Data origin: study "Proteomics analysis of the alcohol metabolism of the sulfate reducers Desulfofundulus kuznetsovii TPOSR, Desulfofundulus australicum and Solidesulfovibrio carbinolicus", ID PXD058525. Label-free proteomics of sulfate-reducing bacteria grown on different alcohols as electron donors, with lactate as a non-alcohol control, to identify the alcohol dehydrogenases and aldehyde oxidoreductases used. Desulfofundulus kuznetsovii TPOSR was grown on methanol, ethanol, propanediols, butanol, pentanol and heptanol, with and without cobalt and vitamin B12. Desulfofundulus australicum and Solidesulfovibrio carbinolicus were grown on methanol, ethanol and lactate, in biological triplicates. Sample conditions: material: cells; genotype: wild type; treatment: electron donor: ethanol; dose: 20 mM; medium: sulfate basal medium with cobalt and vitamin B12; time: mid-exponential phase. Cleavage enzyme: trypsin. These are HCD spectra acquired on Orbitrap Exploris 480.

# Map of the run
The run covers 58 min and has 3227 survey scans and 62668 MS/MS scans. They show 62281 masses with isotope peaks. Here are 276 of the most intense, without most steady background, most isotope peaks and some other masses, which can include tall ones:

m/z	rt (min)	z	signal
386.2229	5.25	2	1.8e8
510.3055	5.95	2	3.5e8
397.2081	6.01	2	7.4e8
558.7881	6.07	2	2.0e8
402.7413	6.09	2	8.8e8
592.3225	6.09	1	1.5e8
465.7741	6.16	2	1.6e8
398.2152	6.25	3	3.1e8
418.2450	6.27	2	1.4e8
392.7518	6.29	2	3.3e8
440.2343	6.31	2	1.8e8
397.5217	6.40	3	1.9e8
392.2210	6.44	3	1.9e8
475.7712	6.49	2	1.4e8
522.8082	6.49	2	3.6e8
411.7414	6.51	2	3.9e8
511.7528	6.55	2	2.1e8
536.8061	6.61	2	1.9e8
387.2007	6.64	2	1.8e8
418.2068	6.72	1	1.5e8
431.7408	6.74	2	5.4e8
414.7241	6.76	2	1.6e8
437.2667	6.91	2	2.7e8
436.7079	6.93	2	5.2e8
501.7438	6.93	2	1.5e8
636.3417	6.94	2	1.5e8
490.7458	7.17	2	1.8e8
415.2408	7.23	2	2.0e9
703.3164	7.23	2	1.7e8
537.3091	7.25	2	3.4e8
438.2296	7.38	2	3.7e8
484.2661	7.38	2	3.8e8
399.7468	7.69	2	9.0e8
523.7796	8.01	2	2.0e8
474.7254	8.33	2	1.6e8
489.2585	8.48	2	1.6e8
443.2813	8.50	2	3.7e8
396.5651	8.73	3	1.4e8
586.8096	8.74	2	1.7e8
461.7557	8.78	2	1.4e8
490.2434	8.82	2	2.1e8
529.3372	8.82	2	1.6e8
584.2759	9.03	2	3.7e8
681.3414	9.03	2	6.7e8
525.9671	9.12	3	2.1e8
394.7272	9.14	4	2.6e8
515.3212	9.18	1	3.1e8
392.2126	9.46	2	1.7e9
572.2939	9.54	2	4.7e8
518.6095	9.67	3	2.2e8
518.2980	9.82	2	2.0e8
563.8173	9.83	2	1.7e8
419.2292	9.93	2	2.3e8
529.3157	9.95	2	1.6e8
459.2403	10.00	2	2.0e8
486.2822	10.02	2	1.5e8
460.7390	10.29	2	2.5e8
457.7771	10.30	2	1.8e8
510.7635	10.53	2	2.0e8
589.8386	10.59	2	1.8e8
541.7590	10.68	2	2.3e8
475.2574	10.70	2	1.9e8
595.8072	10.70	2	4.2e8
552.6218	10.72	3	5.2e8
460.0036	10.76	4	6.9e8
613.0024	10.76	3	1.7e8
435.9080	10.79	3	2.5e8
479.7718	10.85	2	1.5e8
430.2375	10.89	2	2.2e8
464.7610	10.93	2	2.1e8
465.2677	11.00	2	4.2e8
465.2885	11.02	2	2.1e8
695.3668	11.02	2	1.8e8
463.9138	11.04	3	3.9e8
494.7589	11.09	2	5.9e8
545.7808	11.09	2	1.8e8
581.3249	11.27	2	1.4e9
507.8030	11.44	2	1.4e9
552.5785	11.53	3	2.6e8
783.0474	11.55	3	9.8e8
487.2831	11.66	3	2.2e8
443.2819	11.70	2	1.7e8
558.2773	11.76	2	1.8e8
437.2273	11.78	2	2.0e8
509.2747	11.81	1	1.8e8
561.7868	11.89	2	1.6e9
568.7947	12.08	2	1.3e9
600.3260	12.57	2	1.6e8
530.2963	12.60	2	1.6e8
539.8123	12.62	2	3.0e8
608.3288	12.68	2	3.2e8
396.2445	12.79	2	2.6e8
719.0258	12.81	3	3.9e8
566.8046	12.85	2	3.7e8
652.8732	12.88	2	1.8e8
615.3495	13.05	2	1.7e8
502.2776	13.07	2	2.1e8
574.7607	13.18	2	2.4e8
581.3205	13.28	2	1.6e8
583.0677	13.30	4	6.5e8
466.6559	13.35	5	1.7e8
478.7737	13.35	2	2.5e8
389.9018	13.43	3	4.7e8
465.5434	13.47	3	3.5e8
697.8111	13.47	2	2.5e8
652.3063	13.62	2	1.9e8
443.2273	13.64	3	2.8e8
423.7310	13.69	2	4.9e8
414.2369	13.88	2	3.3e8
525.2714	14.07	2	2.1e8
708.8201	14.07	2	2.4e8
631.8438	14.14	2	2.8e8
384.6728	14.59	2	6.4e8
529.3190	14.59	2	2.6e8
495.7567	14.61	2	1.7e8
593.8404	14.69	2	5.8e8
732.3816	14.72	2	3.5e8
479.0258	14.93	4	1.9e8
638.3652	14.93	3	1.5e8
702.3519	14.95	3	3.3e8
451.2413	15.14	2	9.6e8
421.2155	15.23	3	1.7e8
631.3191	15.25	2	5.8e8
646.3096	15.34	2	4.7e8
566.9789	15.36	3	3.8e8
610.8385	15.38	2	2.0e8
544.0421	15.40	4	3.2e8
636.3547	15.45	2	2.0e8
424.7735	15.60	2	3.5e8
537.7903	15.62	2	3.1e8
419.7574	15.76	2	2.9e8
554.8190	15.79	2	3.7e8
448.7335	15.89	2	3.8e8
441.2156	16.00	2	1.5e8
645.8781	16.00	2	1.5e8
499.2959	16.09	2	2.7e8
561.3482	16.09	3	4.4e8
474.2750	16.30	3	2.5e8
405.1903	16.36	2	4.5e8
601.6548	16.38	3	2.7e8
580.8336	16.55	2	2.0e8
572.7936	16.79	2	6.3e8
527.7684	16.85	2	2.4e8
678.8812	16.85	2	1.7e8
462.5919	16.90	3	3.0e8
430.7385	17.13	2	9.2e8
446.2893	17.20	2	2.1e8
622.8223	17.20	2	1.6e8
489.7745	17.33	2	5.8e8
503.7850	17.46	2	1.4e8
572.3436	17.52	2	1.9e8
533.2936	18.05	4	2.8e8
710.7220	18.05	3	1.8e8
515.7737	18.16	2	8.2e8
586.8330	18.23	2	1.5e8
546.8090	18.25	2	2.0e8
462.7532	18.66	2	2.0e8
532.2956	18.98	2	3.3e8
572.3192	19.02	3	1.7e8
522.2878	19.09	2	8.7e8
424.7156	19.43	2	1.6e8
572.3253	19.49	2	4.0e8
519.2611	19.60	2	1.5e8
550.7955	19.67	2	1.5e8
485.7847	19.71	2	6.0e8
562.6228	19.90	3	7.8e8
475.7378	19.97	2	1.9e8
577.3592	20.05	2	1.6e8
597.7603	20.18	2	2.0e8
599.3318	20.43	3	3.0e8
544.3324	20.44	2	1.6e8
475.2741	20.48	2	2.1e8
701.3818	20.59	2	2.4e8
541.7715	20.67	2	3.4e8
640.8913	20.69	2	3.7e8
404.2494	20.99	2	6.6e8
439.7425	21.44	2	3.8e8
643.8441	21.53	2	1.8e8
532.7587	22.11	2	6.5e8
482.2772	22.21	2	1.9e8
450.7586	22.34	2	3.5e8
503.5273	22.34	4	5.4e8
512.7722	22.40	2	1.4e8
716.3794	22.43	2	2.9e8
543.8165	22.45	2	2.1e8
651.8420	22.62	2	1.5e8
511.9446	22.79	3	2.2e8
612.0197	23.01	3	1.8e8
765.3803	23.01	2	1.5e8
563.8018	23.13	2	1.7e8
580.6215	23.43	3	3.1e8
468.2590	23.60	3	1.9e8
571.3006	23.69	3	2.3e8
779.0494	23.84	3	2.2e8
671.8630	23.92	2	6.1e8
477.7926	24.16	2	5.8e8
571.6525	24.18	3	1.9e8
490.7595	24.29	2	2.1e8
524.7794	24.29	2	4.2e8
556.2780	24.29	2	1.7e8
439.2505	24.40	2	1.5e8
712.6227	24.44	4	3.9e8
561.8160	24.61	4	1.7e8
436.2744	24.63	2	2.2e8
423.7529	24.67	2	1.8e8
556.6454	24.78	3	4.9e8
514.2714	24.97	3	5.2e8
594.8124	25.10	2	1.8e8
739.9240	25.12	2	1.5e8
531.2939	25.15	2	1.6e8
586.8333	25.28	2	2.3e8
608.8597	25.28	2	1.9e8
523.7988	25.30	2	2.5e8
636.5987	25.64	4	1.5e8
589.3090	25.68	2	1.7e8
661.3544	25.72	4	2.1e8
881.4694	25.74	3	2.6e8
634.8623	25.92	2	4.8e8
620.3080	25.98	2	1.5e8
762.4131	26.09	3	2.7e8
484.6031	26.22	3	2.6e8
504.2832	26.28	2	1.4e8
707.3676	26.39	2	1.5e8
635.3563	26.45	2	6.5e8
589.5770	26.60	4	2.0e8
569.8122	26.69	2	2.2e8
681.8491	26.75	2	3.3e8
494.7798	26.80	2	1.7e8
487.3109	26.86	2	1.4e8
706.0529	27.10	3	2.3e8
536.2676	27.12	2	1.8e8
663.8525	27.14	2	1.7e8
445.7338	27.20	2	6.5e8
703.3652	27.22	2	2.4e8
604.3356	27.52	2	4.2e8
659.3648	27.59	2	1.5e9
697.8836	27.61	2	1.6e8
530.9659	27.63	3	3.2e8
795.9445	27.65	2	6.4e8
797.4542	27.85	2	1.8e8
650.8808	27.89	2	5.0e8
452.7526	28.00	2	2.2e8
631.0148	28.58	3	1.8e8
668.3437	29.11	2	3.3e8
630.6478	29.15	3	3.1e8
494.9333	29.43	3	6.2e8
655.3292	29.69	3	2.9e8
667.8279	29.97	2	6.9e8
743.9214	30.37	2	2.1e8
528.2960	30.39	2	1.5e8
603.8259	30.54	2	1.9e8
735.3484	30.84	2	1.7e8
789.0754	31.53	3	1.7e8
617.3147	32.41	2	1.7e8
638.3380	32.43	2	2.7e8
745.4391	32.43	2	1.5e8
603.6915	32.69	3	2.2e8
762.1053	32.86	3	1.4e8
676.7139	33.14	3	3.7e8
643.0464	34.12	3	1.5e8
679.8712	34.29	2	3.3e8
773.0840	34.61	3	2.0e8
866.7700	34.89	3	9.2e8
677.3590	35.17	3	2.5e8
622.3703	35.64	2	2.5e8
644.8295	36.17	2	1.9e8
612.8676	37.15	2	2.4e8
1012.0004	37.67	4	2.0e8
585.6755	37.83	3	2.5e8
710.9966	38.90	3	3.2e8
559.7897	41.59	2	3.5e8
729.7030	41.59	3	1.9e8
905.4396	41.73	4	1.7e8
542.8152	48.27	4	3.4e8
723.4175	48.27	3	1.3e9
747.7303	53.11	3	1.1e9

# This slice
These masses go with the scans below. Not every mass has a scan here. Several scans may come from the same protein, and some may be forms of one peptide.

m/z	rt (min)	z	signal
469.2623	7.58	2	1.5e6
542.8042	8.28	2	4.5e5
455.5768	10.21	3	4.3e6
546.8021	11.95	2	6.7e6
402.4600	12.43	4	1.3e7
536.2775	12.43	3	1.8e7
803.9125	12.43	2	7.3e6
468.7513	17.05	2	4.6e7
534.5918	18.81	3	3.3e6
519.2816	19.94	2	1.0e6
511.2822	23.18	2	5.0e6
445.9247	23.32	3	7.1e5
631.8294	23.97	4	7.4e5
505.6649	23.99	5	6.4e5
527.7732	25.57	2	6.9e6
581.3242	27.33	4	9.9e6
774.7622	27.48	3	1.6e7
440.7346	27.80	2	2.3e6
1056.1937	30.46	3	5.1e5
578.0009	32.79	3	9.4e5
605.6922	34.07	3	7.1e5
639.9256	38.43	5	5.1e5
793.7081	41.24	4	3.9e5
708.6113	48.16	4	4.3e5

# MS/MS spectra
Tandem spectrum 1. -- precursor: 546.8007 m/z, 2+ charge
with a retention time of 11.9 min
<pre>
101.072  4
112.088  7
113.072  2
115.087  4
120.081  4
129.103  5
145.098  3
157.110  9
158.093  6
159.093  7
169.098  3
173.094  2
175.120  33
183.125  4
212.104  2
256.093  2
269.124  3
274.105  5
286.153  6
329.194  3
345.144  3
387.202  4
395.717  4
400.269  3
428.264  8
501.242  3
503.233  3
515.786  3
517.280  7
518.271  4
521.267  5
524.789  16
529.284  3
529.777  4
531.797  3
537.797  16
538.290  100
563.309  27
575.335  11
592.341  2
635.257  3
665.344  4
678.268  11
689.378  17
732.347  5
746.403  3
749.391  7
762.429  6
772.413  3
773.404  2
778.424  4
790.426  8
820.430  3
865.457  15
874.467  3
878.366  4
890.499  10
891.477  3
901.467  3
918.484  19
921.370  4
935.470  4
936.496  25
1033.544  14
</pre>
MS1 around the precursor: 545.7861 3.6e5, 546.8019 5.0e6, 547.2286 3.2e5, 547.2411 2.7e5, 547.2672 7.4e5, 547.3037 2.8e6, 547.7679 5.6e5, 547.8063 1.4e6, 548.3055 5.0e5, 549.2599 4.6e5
Rank 1: RASLFNTQR (confidence 99%)
Protein: GDP-mannose 4,6-dehydratase (gmd, A0A4P6HLG2, Solidesulfovibrio carbinolicus)
Annotated peaks: 101.072 immonium Q, 112.088 immonium R-NH3, 120.081 immonium F, 157.110 y1-H2O, 158.093 y1-NH3, 175.120 y1, 286.153 y2-NH3, 387.202 y3-NH3, 395.717 b7^2, 400.269 a4, 428.264 b4, 501.242 y4-NH3, 518.271 y4, 537.797 p-H2O^2, 538.290 p-NH3^2, 575.335 b5, 665.344 y5, 689.378 b6, 762.429 a7, 772.413 b7-H2O, 773.404 b7-NH3, 778.424 y6, 790.426 b7, 865.457 y7, 901.467 b8-NH3, 918.484 b8, 936.496 y8
Probable co-eluting peptide: ASDAWPHGPR [z=2] - 274.105 b3, 329.194 y3, 345.144 b4, 563.309 y5, 749.391 y6, 820.430 y7

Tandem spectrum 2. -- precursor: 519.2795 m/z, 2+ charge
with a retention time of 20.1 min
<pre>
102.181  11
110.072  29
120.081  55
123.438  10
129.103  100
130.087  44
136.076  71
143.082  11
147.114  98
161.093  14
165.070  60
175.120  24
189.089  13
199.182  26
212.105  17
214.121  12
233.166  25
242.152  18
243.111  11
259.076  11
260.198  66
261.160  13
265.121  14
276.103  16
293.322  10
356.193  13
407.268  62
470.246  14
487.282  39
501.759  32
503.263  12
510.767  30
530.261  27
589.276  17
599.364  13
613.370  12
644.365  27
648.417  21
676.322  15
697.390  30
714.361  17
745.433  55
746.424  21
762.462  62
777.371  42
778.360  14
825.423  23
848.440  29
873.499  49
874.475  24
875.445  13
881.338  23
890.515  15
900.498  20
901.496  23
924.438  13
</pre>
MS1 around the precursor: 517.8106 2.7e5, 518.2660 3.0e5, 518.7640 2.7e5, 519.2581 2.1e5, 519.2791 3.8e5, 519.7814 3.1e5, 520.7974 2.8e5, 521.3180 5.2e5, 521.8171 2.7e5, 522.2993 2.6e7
Rank 1: M[Oxidation]QNQLFLK (confidence 99%)
Protein: Peptide chain release factor 3 (prfC, A0A4P6HGU9, Solidesulfovibrio carbinolicus)
Annotated peaks: 120.081 immonium F, 129.103 y1-H2O, 130.087 y1-NH3, 147.114 y1, 212.105 b2-CH4SO, 259.076 b2-NH3, 260.198 y2, 276.103 b2, 356.193 int(NQL), 407.268 y3, 487.282 p-CH4SO^2, 503.263 int(NQLF), 510.767 p-NH3^2, 648.417 y5, 714.361 b6-CH4SO, 745.433 y6-NH3, 762.462 y6, 778.360 b6, 890.515 y7

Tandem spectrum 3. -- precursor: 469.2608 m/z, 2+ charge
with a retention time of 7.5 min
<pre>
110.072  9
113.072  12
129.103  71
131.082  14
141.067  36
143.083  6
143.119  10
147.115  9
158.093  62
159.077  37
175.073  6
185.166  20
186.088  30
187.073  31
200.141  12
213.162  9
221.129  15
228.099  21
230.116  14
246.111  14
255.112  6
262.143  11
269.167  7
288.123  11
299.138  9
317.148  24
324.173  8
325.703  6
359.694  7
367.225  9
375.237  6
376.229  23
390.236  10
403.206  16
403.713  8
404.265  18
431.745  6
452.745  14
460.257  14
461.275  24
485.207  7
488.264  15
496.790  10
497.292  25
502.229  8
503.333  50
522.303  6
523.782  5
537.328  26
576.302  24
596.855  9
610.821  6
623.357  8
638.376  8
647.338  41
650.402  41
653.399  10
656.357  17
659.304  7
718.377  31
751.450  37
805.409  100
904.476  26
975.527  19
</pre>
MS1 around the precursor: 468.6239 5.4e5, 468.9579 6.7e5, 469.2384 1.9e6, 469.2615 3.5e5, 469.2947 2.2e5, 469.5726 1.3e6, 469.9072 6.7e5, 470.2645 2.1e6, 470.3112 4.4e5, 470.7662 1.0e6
Rank 1: GETFVTRK (confidence 98%)
Protein: GDP-mannose 4,6-dehydratase (gmd, A0A4P6HLG2, Solidesulfovibrio carbinolicus)
Annotated peaks: 129.103 y1-H2O, 147.115 y1, 159.077 a2, 187.073 b2, 288.123 b3, 325.703 y5^2, 367.225 y6-H2O^2, 376.229 y6^2, 404.265 y3, 431.745 y7-H2O^2, 460.257 p-H2O^2, 503.333 y4, 650.402 y5, 751.450 y6
Probable co-eluting peptide: NASSAAVSAADAKDK [z=3] - 186.088 b2, 262.143 y2, 390.236 y3, 461.275 y4, 502.229 b6, 576.302 y5, 647.338 y6, 718.377 y7, 805.409 y8, 904.476 y9

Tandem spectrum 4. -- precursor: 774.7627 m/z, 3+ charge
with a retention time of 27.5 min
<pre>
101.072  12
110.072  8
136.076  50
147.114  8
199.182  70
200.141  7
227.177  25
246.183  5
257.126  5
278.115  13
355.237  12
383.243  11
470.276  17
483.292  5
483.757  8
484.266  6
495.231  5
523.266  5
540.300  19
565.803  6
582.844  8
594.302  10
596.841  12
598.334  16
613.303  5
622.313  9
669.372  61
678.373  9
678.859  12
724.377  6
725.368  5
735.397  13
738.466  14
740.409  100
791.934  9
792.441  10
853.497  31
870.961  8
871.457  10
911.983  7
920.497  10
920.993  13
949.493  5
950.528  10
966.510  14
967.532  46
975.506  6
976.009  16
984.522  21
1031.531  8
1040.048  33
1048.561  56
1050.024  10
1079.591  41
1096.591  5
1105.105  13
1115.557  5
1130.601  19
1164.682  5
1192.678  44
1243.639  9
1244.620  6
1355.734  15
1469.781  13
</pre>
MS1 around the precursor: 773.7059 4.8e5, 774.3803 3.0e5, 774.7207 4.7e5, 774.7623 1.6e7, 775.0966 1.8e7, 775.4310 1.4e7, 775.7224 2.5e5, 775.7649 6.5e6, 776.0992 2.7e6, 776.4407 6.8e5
Rank 1: IIQQVRPDEIYNLAAQSHVK (confidence 99%)
Protein: GDP-mannose 4,6-dehydratase (gmd, A0A4P6HLG2, Solidesulfovibrio carbinolicus)
Annotated peaks: 101.072 immonium Q, 110.072 immonium H, 136.076 immonium Y, 147.114 y1, 199.182 a2, 227.177 b2, 246.183 y2, 257.126 int(QQ), 278.115 int(YN), 355.237 b3, 383.243 y3, 470.276 y4, 483.292 b4, 484.266 y9^2, 540.300 b9^2, 565.803 y10^2, 596.841 b10^2, 598.334 y5, 669.372 y6, 678.373 b11^2, 735.397 b12^2, 738.466 b6, 740.409 y7, 791.934 b13^2, 792.441 b13^2 M+1, 853.497 y8, 870.961 y15^2, 871.457 y15^2 M+1, 911.983 y16-NH3^2, 920.497 y16^2, 920.993 y16^2 M+1, 967.532 y9, 976.009 y17-NH3^2, 984.522 y17^2, 1040.048 y18-NH3^2, 1048.561 y18^2, 1079.591 b9, 1096.591 y19-NH3^2, 1105.105 y19^2, 1130.601 y10, 1164.682 a10, 1192.678 b10, 1355.734 b11, 1469.781 b12

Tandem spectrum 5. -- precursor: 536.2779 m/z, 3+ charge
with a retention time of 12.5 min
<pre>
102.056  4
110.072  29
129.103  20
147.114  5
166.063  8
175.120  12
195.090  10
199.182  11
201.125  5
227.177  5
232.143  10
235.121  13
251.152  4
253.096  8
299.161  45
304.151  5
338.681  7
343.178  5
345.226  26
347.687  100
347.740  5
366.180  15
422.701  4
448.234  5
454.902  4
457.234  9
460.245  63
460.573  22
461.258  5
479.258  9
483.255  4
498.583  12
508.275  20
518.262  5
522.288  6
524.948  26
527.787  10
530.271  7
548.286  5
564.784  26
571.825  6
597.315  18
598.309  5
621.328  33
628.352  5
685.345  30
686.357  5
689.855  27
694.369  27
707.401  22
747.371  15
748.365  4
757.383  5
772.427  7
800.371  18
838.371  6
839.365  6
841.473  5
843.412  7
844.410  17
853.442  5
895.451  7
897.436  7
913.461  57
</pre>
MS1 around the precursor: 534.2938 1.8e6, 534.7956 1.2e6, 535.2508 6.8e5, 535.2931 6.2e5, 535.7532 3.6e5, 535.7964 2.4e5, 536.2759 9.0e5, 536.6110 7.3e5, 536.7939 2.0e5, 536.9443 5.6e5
Rank 1: IDHLYRDPHDIGR (confidence 99%)
Protein: GDP-mannose 4,6-dehydratase (gmd, A0A4P6HLG2, Solidesulfovibrio carbinolicus)
Annotated peaks: 110.072 immonium H, 175.120 y1, 201.125 a2, 232.143 y2, 235.121 int(PH), 251.152 int(HL), 253.096 int(DH), 299.161 y5^2, 338.681 y6-H2O^2, 345.226 y3, 347.687 y6^2, 366.180 b3, 457.234 b7^2, 461.258 b4-H2O, 483.255 y8^2, 498.583 y12^3, 530.271 p-H2O^3, 548.286 int(LYRD), 564.784 y9^2, 597.315 y5, 621.328 y10^2, 689.855 y11^2, 694.369 y6, 747.371 y12^2, 895.451 b7-H2O, 913.461 b7

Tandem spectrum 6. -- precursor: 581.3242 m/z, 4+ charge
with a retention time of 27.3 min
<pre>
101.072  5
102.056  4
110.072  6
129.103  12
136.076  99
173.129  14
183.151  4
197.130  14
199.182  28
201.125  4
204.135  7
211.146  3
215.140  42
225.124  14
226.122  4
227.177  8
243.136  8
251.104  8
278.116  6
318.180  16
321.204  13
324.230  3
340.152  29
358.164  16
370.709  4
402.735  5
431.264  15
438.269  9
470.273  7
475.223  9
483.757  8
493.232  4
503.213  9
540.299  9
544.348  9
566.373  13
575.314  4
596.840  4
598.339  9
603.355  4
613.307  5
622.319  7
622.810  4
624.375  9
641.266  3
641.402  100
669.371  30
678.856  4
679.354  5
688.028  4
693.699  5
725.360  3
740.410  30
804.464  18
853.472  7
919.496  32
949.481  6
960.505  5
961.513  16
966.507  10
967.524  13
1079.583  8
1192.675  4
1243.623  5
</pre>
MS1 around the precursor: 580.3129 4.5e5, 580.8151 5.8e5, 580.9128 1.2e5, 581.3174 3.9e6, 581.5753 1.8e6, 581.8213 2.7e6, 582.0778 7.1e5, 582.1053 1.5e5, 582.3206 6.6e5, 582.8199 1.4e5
Same neutral mass as scan 4, at another charge and at about the same time. The peaks in common include that scan's b9^2, b10, b10^2, y4, y5, y6, y7 and y9.
Rank 1: IIQQVRPDEIYNLAAQSHVK (confidence 90%)
Protein: GDP-mannose 4,6-dehydratase (gmd, A0A4P6HLG2, Solidesulfovibrio carbinolicus)
Annotated peaks: 101.072 immonium Q, 102.056 immonium E, 110.072 immonium H, 129.103 y1-H2O, 136.076 immonium Y, 199.182 a2, 227.177 b2, 340.152 int(DEI-H2O), 358.164 int(DEI), 370.709 y7^2, 470.273 y4, 540.299 b9^2, 596.840 b10^2, 598.339 y5, 669.371 y6, 740.410 y7, 961.513 b17-H2O^2, 967.524 y9, 1079.583 b9, 1192.675 b10

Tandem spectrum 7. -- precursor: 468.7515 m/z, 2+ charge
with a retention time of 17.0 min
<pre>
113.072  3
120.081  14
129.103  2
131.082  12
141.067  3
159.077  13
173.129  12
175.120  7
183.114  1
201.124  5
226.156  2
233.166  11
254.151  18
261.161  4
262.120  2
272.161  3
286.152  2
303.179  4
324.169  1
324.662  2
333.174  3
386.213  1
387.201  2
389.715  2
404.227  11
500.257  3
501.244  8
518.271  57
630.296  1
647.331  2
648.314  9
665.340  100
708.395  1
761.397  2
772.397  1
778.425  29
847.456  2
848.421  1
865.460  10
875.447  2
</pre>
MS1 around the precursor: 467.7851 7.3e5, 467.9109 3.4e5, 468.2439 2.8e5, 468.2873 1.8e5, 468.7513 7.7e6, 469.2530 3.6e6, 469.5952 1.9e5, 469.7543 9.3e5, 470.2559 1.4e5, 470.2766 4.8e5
Against scan 1, the neutral mass is about 156.10 Da lighter. The peaks in common include scan 1's y1, y4, y5, y6 and y7. Moved by the same mass: scan 1's b4 to 272.161 (b3 here).
Rank 1: ASLFNTQR (confidence 99%)
Protein: GDP-mannose 4,6-dehydratase (gmd, A0A4P6HLG2, Solidesulfovibrio carbinolicus)
Annotated peaks: 120.081 immonium F, 131.082 a2, 141.067 b2-H2O, 159.077 b2, 173.129 int(SL-CO), 175.120 y1, 183.114 int(SL-H2O), 201.124 int(SL), 233.166 int(LF-CO), 254.151 b3-H2O, 261.161 int(LF), 262.120 int(FN), 272.161 b3, 286.152 y2-NH3, 303.179 y2, 324.169 y5-H2O^2, 324.662 y5-NH3^2, 333.174 y5^2, 386.213 y3-H2O, 387.201 y3-NH3, 389.715 y6^2, 404.227 y3, 500.257 y4-H2O, 501.244 y4-NH3, 518.271 y4, 647.331 y5-H2O, 648.314 y5-NH3, 665.340 y5, 761.397 y6-NH3, 778.425 y6, 865.460 y7

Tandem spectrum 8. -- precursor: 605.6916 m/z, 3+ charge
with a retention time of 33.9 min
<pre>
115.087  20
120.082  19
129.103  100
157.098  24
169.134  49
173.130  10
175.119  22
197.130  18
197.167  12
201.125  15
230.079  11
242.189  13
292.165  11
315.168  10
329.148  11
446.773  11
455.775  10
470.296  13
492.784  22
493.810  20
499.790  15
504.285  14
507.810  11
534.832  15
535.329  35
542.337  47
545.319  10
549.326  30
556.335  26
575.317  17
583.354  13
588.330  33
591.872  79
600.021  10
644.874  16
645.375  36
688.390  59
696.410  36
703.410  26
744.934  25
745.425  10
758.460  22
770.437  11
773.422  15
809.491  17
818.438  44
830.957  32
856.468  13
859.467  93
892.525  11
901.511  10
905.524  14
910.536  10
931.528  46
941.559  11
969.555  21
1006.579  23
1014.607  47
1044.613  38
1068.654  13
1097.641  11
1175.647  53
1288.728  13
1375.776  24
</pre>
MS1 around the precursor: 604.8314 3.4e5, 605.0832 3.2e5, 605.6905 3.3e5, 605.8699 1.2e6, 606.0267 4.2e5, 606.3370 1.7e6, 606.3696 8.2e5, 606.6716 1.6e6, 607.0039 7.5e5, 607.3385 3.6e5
Rank 1: LRDTPIITFINKLDR (confidence 99%)
Protein: Peptide chain release factor 3 (prfC, A0A4P6HGU9, Solidesulfovibrio carbinolicus)
Annotated peaks: 120.082 immonium F, 175.119 y1, 292.165 b5^2, 446.773 b8-H2O^2, 455.775 b8^2, 600.021 p-NH3^3, 645.375 y5, 696.410 b6, 758.460 y6, 773.422 y13^2, 809.491 b7, 892.525 b8-H2O, 905.524 y7, 910.536 b8, 1006.579 y8
Probable co-eluting peptide: VGGDISIMLLDKASLER [z=3] - 157.098 b2, 329.148 b4, 575.317 y5, 703.410 y6, 818.438 y7, 931.528 y8, 1044.613 y9, 1175.647 y10, 1288.728 y11, 1375.776 y12

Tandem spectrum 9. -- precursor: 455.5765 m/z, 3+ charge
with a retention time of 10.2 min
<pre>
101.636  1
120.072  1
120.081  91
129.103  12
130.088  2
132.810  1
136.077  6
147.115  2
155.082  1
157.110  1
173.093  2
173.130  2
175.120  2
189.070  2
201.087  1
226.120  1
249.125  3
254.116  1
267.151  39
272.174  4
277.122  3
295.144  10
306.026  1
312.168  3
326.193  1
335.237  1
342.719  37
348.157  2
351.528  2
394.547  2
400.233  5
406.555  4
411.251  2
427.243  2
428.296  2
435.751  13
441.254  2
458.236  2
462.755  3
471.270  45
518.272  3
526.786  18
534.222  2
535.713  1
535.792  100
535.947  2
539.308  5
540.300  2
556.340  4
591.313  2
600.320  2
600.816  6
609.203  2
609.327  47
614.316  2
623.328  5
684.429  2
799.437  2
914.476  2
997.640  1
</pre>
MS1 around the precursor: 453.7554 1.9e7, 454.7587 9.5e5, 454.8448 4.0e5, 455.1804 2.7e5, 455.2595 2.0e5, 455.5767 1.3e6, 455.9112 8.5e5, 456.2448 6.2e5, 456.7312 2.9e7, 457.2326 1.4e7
Rank 1: FFEAADKGARPR (confidence 99%)
Protein: Peptide chain release factor 3 (prfC, A0A4P6HGU9, Solidesulfovibrio carbinolicus)
Annotated peaks: 120.081 immonium F, 157.110 y1-H2O, 173.093 int(EA-CO), 175.120 y1, 201.087 int(EA), 249.125 int(FE-CO), 267.151 a2, 272.174 y2, 277.122 int(FE), 295.144 b2, 342.719 y6^2, 348.157 int(FEA), 400.233 y7^2, 406.555 y11^3, 411.251 y3-NH3, 435.751 y8^2, 462.755 y9-NH3^2, 471.270 y9^2, 526.786 y10-H2O^2, 535.792 y10^2, 539.308 y5-NH3, 556.340 y5, 600.320 y11-H2O^2, 600.816 y11-NH3^2, 609.327 y11^2, 684.429 y6

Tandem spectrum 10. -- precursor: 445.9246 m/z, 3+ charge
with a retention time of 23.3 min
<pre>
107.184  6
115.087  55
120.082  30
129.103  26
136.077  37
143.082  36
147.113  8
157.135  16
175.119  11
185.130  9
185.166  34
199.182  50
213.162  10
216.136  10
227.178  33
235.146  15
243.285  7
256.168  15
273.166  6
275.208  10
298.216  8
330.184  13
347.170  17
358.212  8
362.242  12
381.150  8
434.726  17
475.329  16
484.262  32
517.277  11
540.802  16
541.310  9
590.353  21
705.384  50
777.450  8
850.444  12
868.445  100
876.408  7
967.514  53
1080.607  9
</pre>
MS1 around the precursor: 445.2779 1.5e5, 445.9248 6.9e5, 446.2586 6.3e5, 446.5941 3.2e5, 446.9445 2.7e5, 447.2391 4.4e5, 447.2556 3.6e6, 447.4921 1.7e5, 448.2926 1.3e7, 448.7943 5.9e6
Rank 1: none found

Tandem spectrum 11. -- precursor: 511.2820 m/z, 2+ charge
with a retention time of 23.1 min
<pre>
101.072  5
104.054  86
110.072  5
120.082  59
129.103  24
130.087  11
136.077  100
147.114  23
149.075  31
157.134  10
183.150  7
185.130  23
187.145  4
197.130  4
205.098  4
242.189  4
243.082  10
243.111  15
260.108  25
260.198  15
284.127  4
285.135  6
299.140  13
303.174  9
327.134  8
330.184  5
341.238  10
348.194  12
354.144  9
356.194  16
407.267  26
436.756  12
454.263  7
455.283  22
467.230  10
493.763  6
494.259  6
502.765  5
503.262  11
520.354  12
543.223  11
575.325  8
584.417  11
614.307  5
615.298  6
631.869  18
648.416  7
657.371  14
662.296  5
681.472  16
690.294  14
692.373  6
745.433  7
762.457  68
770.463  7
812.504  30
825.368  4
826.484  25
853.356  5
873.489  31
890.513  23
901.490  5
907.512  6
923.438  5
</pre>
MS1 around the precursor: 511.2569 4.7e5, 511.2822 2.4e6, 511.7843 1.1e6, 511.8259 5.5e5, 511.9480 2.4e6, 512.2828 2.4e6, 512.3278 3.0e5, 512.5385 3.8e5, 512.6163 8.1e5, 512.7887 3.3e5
Compared with scan 2, the neutral mass is about 16.00 Da lighter. Recurring here: that scan's y1, y2, y3, y5, y6 and y7. Shifted by that mass: scan 2's b2 to 260.108.
Rank 1: MQNQLFLK (confidence 99%)
Protein: Peptide chain release factor 3 (prfC, A0A4P6HGU9, Solidesulfovibrio carbinolicus)
Annotated peaks: 101.072 immonium Q, 104.054 immonium M, 120.082 immonium F, 129.103 y1-H2O, 130.087 y1-NH3, 147.114 y1, 242.189 y2-H2O, 243.082 b2-NH3, 243.111 int(QN), 260.108 b2, 260.198 y2, 356.194 int(NQL), 407.267 y3, 502.765 p-NH3^2, 503.262 int(NQLF), 520.354 y4, 615.298 b5, 648.416 y5, 745.433 y6-NH3, 762.457 y6, 873.489 y7-NH3, 890.513 y7
Probable co-eluting peptide: HFEEFYPPVIKK [z=3] - 285.135 b2, 543.223 b4, 584.417 y5, 681.472 y6, 690.294 b5, 853.356 b6

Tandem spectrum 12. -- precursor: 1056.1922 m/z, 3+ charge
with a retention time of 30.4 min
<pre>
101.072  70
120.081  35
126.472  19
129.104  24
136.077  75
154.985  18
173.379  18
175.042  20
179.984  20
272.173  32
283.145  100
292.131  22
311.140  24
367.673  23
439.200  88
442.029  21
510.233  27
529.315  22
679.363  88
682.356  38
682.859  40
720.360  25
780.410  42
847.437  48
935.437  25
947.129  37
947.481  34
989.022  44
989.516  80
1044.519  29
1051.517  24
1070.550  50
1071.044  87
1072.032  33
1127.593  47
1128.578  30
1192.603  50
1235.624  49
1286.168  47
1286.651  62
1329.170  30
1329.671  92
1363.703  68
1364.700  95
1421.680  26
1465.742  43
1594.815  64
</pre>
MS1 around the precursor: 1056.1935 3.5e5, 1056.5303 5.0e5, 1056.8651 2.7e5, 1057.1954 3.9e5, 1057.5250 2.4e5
Rank 1: FYQASTSELYGQVVETPQTEKTPFYPR (confidence 90%)
Protein: GDP-mannose 4,6-dehydratase (gmd, A0A4P6HLG2, Solidesulfovibrio carbinolicus)
Annotated peaks: 101.072 immonium Q, 120.081 immonium F, 136.077 immonium Y, 272.173 y2, 283.145 a2, 292.131 int(YQ), 311.140 b2, 439.200 b3, 510.233 b4, 679.363 y5, 682.356 y11^2, 682.859 y11^2 M+1, 780.410 y6, 989.022 y17^2, 989.516 y17^2 M+1, 1070.550 y18^2, 1071.044 y18^2 M+1, 1235.624 b22-H2O^2, 1329.170 y23^2, 1329.671 y23^2 M+1, 1363.703 y11, 1364.700 y24^2

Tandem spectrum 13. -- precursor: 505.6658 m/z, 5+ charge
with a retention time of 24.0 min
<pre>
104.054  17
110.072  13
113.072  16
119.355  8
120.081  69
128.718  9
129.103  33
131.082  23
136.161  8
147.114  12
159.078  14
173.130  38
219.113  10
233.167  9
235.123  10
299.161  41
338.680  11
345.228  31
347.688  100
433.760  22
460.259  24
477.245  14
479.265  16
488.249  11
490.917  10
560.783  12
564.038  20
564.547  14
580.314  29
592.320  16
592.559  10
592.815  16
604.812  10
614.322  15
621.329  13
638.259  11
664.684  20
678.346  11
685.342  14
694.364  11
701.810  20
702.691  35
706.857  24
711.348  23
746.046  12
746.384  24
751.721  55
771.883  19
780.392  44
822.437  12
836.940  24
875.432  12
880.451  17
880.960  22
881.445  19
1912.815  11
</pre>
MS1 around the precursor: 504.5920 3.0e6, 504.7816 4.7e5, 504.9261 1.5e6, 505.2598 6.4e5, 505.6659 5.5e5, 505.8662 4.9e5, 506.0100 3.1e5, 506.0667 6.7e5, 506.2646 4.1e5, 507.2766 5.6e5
Relative to scan 5, the neutral mass is about 917.48 Da heavier. Shared peaks include that scan's y3, y5^2, y6, y6^2 and y10^2.
Rank 1: ASLFNTQRIDHLYRDPHDIGR (confidence 99%)
Protein: GDP-mannose 4,6-dehydratase (gmd, A0A4P6HLG2, Solidesulfovibrio carbinolicus)
Annotated peaks: 110.072 immonium H, 120.081 immonium F, 131.082 a2, 159.078 b2, 235.123 int(PH), 299.161 y5^2, 338.680 y6-H2O^2, 345.228 y3, 347.688 y6^2, 460.259 y4, 479.265 int(IDHL), 621.329 y10^2, 664.684 y16^3, 694.364 y6, 702.691 y17^3, 751.721 y18^3

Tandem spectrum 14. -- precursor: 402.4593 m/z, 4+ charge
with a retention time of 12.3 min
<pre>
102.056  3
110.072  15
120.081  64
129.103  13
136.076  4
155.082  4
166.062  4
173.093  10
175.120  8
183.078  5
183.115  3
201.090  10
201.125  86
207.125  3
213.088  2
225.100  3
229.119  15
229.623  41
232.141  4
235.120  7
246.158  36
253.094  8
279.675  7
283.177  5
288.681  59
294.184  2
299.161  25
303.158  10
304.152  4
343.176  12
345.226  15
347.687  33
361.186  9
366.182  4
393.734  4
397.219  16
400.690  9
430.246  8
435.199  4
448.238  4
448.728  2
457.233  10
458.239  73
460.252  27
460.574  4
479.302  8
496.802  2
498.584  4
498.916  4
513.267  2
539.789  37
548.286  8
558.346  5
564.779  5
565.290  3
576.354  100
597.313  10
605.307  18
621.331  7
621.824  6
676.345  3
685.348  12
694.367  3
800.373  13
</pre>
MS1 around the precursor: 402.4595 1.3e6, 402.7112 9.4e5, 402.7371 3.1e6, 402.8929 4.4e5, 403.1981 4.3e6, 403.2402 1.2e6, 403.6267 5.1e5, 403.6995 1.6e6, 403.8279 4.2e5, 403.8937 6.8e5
The same neutral mass as scan 5, at another charge and at about the same time. Recurring here: scan 5's y3, y5, y5^2, y6, y6^2, y9^2, y10^2 and y12^3.
Rank 1: IDHLYRDPHDIGR (confidence 99%)
Protein: GDP-mannose 4,6-dehydratase (gmd, A0A4P6HLG2, Solidesulfovibrio carbinolicus)
Annotated peaks: 110.072 immonium H, 136.076 immonium Y, 175.120 y1, 201.125 a2, 229.119 b2, 232.141 y2, 299.161 y5^2, 345.226 y3, 347.687 y6^2, 366.182 b3, 435.199 int(YRD), 457.233 b7^2, 460.252 y4, 498.584 y12^3, 498.916 y12^3 M+1, 548.286 int(LYRD), 564.779 y9^2, 597.313 y5, 621.331 y10^2, 694.367 y6
Probable co-eluting peptide: EAFPDAR [z=2] - 201.090 b2, 246.158 y2, 361.186 y3, 458.239 y4, 605.307 y5, 676.345 y6

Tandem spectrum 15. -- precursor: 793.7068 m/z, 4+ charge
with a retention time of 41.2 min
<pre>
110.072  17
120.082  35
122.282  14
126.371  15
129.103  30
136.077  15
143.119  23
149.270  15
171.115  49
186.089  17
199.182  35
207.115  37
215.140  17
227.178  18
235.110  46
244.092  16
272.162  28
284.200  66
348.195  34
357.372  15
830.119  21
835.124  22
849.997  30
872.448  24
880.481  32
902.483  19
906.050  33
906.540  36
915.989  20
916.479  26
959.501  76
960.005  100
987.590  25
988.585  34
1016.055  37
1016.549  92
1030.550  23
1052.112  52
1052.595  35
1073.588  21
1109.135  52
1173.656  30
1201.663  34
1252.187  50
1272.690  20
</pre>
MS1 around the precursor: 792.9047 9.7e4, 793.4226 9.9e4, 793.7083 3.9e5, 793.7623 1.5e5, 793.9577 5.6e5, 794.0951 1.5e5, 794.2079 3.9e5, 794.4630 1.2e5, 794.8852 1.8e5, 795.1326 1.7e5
Rank 1: VALITGITGQDGAYLAELLLKKGYEVHGIK selected as M+1 (confidence 90%)
Protein: GDP-mannose 4,6-dehydratase (gmd, A0A4P6HLG2, Solidesulfovibrio carbinolicus)
Annotated peaks: 110.072 immonium H, 129.103 y1-H2O, 136.077 immonium Y, 143.119 a2, 171.115 b2, 272.162 int(ITG), 284.200 b3, 348.195 int(AYL), 835.124 y23^3, 902.483 y8, 906.050 y16^2, 987.590 y17^2, 1030.550 y9, 1109.135 y20^2, 1201.663 y22^2, 1252.187 y23^2

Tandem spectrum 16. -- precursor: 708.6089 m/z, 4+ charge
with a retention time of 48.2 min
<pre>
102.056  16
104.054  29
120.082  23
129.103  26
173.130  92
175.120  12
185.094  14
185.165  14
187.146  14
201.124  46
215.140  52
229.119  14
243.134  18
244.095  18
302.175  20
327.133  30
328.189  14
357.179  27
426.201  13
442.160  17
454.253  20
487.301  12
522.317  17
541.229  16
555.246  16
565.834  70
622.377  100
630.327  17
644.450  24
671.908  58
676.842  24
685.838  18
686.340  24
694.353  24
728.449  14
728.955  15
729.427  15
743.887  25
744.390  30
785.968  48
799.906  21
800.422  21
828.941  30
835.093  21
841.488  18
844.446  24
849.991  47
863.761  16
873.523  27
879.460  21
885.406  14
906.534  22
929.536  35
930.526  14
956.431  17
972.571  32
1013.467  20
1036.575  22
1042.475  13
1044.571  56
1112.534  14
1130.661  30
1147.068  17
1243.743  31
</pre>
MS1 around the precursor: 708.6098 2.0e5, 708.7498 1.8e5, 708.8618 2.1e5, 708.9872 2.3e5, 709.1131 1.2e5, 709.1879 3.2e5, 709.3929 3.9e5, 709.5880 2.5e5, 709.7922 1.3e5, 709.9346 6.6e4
Rank 1: EISPLEEEFTGLVFKVQANMDAAHR (confidence 90%)
Protein: Peptide chain release factor 3 (prfC, A0A4P6HGU9, Solidesulfovibrio carbinolicus)
Annotated peaks: 102.056 a1, 104.054 immonium M, 120.082 immonium F, 175.120 y1, 215.140 a2, 243.134 b2, 302.175 a3, 454.253 y4, 685.838 y12-NH3^2, 686.340 y12-NH3^2 M+1, 694.353 y12^2, 743.887 y13^2, 744.390 y13^2 M+1, 800.422 y14^2, 828.941 y15^2, 863.761 y23^3, 879.460 y16^2, 885.406 y8, 1013.467 y9, 1112.534 y10

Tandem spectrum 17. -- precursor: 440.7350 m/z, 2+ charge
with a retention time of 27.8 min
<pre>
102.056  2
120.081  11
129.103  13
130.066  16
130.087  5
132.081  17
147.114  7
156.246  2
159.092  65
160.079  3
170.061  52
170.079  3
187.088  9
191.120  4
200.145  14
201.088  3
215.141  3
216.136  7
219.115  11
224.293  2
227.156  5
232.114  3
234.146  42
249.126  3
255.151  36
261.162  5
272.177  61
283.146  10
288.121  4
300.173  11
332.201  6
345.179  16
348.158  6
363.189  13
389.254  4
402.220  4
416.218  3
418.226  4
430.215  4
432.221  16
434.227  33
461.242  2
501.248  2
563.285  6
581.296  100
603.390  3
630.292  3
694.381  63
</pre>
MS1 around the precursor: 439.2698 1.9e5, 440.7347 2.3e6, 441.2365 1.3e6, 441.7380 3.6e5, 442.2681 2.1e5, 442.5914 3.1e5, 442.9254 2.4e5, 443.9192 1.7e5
Rank 1: WLFAESK (confidence 99%)
Protein: Peptide chain release factor 3 (prfC, A0A4P6HGU9, Solidesulfovibrio carbinolicus)
Annotated peaks: 102.056 immonium E, 120.081 immonium F, 129.103 y1-H2O, 130.087 y1-NH3, 147.114 y1, 159.092 immonium W, 191.120 int(FA-CO), 201.088 int(AE), 216.136 y2-H2O, 219.115 int(FA), 234.146 y2, 261.162 int(LF), 272.177 a2, 288.121 int(AES), 300.173 b2, 332.201 int(LFA), 345.179 y3-H2O, 348.158 int(FAE), 363.189 y3, 416.218 y4-H2O, 432.221 p-NH3^2, 434.227 y4, 461.242 int(LFAE), 563.285 y5-H2O, 581.296 y5, 694.381 y6

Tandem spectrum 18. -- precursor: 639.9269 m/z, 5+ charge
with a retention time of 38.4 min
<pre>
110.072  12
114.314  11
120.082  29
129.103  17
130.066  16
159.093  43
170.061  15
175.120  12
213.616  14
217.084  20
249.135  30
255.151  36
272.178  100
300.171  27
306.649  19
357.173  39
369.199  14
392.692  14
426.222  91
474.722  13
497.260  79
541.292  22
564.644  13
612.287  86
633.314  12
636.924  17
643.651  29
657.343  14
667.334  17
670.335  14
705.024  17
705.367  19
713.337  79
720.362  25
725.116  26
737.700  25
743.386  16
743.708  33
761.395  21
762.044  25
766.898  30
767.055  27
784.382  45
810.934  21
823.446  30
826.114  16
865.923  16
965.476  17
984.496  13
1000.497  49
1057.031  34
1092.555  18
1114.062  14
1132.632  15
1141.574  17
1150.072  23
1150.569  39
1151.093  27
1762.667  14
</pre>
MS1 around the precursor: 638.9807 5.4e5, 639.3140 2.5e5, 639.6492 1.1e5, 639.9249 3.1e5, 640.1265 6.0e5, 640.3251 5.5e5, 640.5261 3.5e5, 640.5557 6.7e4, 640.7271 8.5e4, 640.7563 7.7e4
Rank 1: WLFAESKEALDKLVHEESDALATDAGGHR (confidence 90%)
Protein: Peptide chain release factor 3 (prfC, A0A4P6HGU9, Solidesulfovibrio carbinolicus)
Annotated peaks: 110.072 immonium H, 120.082 immonium F, 159.093 immonium W, 175.120 y1, 213.616 y4^2, 217.084 int(ES), 249.135 y5^2, 272.178 a2, 300.171 b2, 306.649 y6^2, 357.173 y7^2, 369.199 y3, 392.692 y8^2, 426.222 y4, 497.260 y5, 612.287 y6, 705.024 b18^3, 713.337 y7, 743.386 b19^3, 767.055 b20^3, 784.382 y8, 1057.031 b18^2, 1141.574 b20-NH3^2, 1150.072 b20^2, 1150.569 b20^2 M+1

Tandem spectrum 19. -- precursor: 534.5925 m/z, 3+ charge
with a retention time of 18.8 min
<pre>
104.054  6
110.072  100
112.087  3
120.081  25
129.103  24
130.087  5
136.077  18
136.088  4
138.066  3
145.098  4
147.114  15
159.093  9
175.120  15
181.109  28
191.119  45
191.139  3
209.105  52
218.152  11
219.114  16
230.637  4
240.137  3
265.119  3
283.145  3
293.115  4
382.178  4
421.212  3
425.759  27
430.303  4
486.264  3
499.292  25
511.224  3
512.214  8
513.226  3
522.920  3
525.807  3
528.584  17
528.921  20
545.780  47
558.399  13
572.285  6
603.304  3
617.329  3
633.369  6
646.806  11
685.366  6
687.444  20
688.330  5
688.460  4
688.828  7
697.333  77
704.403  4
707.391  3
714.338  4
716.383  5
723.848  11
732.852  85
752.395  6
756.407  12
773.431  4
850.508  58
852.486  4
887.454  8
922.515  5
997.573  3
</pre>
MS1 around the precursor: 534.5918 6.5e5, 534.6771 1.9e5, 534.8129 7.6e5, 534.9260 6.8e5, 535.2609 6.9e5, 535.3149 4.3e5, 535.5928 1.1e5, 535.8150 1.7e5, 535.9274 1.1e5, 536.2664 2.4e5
Rank 1: HATSDWMAIERER (confidence 99%)
Protein: Peptide chain release factor 3 (prfC, A0A4P6HGU9, Solidesulfovibrio carbinolicus)
Annotated peaks: 104.054 immonium M, 110.072 immonium H, 112.087 immonium R-NH3, 159.093 immonium W, 175.120 y1, 181.109 a2, 209.105 b2, 230.637 y3^2, 512.214 b5, 528.584 p-H2O^3, 528.921 p-NH3^3, 545.780 y8^2, 572.285 y4-NH3, 646.806 y10^2, 685.366 y5-NH3, 688.330 y11-H2O^2, 688.828 y11-H2O^2 M+1, 697.333 y11^2, 723.848 y12-H2O^2, 732.852 y12^2, 756.407 y6-NH3, 773.431 y6, 887.454 y7-NH3
Probable co-eluting peptide: AFYEKLVAK [z=2] - 147.114 y1, 218.152 y2, 219.114 b2, 382.178 b3, 430.303 y4, 511.224 b4, 558.399 y5, 687.444 y6, 850.508 y7, 922.515 b8, 997.573 y8

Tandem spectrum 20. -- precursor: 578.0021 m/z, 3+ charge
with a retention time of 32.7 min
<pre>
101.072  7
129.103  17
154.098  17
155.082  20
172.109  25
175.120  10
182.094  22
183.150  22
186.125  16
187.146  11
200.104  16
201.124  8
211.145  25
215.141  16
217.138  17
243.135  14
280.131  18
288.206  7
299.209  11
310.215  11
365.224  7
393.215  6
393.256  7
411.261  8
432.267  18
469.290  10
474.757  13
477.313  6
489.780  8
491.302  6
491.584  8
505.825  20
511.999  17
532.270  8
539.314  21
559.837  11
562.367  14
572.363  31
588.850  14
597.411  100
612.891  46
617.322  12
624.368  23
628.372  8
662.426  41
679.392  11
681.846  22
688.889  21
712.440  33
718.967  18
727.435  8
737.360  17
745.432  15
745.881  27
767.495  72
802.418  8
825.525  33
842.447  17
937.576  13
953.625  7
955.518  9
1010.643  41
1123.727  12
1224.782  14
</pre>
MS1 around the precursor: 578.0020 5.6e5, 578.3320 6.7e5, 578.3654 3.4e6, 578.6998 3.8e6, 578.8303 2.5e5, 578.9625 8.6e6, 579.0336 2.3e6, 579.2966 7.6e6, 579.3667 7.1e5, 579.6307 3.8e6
Rank 1: ELLEAVVDLAPGPRPR (confidence 90%)
Protein: Peptide chain release factor 3 (prfC, A0A4P6HGU9, Solidesulfovibrio carbinolicus)
Annotated peaks: 175.120 y1, 215.141 a2, 243.135 b2, 432.267 y8^2, 489.780 y9^2, 539.314 y10^2, 588.850 y11^2, 624.368 y12^2, 688.889 y13^2, 745.432 y14^2
Probable co-eluting peptide: QAPLVTIGKLDPIIVR [z=3] - 200.104 b2, 597.411 y5, 712.440 y6, 825.525 y7, 953.625 y8, 1010.643 y9, 1123.727 y10, 1224.782 y11

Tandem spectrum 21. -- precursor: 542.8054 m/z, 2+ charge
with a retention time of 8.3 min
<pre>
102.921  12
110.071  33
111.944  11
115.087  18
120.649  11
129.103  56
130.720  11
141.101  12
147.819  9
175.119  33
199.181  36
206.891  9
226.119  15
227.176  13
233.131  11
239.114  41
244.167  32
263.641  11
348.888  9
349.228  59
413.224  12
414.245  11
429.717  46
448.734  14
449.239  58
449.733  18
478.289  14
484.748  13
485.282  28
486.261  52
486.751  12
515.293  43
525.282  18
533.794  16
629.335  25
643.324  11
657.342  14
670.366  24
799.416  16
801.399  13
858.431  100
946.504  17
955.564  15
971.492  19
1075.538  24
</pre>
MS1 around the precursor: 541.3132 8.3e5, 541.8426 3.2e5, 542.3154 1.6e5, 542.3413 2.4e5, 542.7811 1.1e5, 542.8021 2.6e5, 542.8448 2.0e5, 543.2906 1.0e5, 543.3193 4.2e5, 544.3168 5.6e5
Rank 1: ILGMEKHTR (confidence 99%)
Protein: GDP-mannose 4,6-dehydratase (gmd, A0A4P6HLG2, Solidesulfovibrio carbinolicus)
Annotated peaks: 110.071 immonium H, 175.119 y1, 199.181 a2, 227.176 b2, 413.224 y3, 429.717 y7^2, 486.261 y8^2, 533.794 p-H2O^2, 670.366 y5, 801.399 y6, 858.431 y7, 971.492 y8

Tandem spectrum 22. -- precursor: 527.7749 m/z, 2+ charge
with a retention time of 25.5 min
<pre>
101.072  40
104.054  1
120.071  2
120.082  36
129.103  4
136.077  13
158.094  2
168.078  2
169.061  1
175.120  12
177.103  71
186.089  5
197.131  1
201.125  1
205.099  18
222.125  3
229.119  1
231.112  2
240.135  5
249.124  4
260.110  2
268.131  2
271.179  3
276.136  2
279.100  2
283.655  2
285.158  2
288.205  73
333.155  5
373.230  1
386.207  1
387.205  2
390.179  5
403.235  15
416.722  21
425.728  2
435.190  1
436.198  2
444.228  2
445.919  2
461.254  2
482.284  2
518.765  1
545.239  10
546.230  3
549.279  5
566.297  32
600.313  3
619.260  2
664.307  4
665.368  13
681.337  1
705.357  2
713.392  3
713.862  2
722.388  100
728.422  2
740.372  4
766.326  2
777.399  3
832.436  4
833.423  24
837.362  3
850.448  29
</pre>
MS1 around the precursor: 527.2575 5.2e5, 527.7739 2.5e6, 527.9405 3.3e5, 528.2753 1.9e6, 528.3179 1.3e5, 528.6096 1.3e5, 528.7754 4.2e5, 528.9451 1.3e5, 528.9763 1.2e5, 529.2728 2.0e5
Rank 1: GFQGVYDLR (confidence 99%)
Protein: Peptide chain release factor 3 (prfC, A0A4P6HGU9, Solidesulfovibrio carbinolicus)
Annotated peaks: 101.072 immonium Q, 120.082 immonium F, 136.077 immonium Y, 158.094 y1-NH3, 175.120 y1, 177.103 a2, 186.089 int(QG), 201.125 int(DL-CO), 205.099 b2, 229.119 int(DL), 271.179 y2-NH3, 276.136 int(FQ), 279.100 int(YD), 283.655 y4^2, 285.158 int(QGV), 288.205 y2, 333.155 b3, 386.207 y3-NH3, 390.179 b4, 403.235 y3, 416.722 y7-H2O^2, 425.728 y7^2, 435.190 int(GVYD), 518.765 p-H2O^2, 566.297 y4, 665.368 y5, 705.357 y6-NH3, 722.388 y6, 832.436 y7-H2O, 833.423 y7-NH3, 850.448 y7

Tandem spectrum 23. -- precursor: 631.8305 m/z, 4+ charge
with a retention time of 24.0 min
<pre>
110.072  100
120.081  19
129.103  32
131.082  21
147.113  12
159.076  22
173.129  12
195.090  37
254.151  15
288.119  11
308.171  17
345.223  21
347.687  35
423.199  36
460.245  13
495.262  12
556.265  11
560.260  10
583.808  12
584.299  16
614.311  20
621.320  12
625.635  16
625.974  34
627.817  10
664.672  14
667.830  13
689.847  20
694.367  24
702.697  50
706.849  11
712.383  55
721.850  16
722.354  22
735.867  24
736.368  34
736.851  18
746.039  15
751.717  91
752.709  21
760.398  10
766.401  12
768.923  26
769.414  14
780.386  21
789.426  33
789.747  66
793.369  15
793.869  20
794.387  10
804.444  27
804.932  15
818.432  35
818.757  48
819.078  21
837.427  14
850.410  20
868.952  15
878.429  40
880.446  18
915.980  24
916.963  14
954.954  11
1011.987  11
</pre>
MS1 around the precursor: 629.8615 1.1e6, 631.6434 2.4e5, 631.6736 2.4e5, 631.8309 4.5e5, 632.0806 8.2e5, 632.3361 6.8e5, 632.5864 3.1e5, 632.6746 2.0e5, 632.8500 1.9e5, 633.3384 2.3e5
The same neutral mass as scan 13, in a different charge state and at about the same time. Recurring here: scan 13's b2, y3, y6, y6^2, y10^2, y16^3, y17^3 and y18^3.
Rank 1: ASLFNTQRIDHLYRDPHDIGR (confidence 99%)
Protein: GDP-mannose 4,6-dehydratase (gmd, A0A4P6HLG2, Solidesulfovibrio carbinolicus)
Annotated peaks: 110.072 immonium H, 120.081 immonium F, 131.082 a2, 159.076 b2, 254.151 b3-H2O, 345.223 y3, 347.687 y6^2, 423.199 int(HDIG), 460.245 y4, 556.265 y9-NH3^2, 621.320 y10^2, 664.672 y16^3, 689.847 y11^2, 694.367 y6, 702.697 y17^3, 751.717 y18^3, 818.432 y20^3, 915.980 b15^2

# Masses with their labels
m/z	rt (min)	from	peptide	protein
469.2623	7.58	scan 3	GETFVTRK	gmd
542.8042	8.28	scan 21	ILGMEKHTR	gmd
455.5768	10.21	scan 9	FFEAADKGARPR	prfC
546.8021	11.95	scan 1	RASLFNTQR	gmd
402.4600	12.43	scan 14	IDHLYRDPHDIGR	gmd
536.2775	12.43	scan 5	IDHLYRDPHDIGR	gmd
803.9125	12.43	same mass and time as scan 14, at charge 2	IDHLYRDPHDIGR	gmd
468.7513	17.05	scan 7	ASLFNTQR	gmd
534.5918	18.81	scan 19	HATSDWMAIERER	prfC
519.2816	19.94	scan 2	M[Oxidation]QNQLFLK	prfC
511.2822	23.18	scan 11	MQNQLFLK	prfC
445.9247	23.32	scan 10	no label	-
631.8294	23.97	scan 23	ASLFNTQRIDHLYRDPHDIGR	gmd
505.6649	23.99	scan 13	ASLFNTQRIDHLYRDPHDIGR	gmd
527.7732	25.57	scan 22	GFQGVYDLR	prfC
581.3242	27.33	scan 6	IIQQVRPDEIYNLAAQSHVK	gmd
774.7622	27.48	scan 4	IIQQVRPDEIYNLAAQSHVK	gmd
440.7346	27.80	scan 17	WLFAESK	prfC
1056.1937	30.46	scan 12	FYQASTSELYGQVVETPQTEKTPFYPR	gmd
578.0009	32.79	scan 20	ELLEAVVDLAPGPRPR	prfC
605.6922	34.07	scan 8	LRDTPIITFINKLDR	prfC
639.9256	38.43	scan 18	WLFAESKEALDKLVHEESDALATDAGGHR	prfC
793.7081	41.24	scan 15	VALITGITGQDGAYLAELLLKKGYEVHGIK selected as M+1	gmd
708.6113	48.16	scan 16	EISPLEEEFTGLVFKVQANMDAAHR	prfC

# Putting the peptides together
- Scans 1, 3, 4, 5, 6, 7, 12, 13, 14, 15, 21 and 23: 9 peptides of GDP-mannose 4,6-dehydratase (gmd, A0A4P6HLG2, Solidesulfovibrio carbinolicus). These scans cover residues 5-34, 36-57, 75-94, 120-155 and 194-201 of its 363 residues.
- Scans 2, 8, 9, 11, 16, 17, 18, 19, 20 and 22: 9 peptides of Peptide chain release factor 3 (prfC, A0A4P6HGU9, Solidesulfovibrio carbinolicus). These scans cover residues 1-8, 58-70, 136-150, 182-190, 196-207, 272-287, 293-317 and 478-506 of its 539 residues.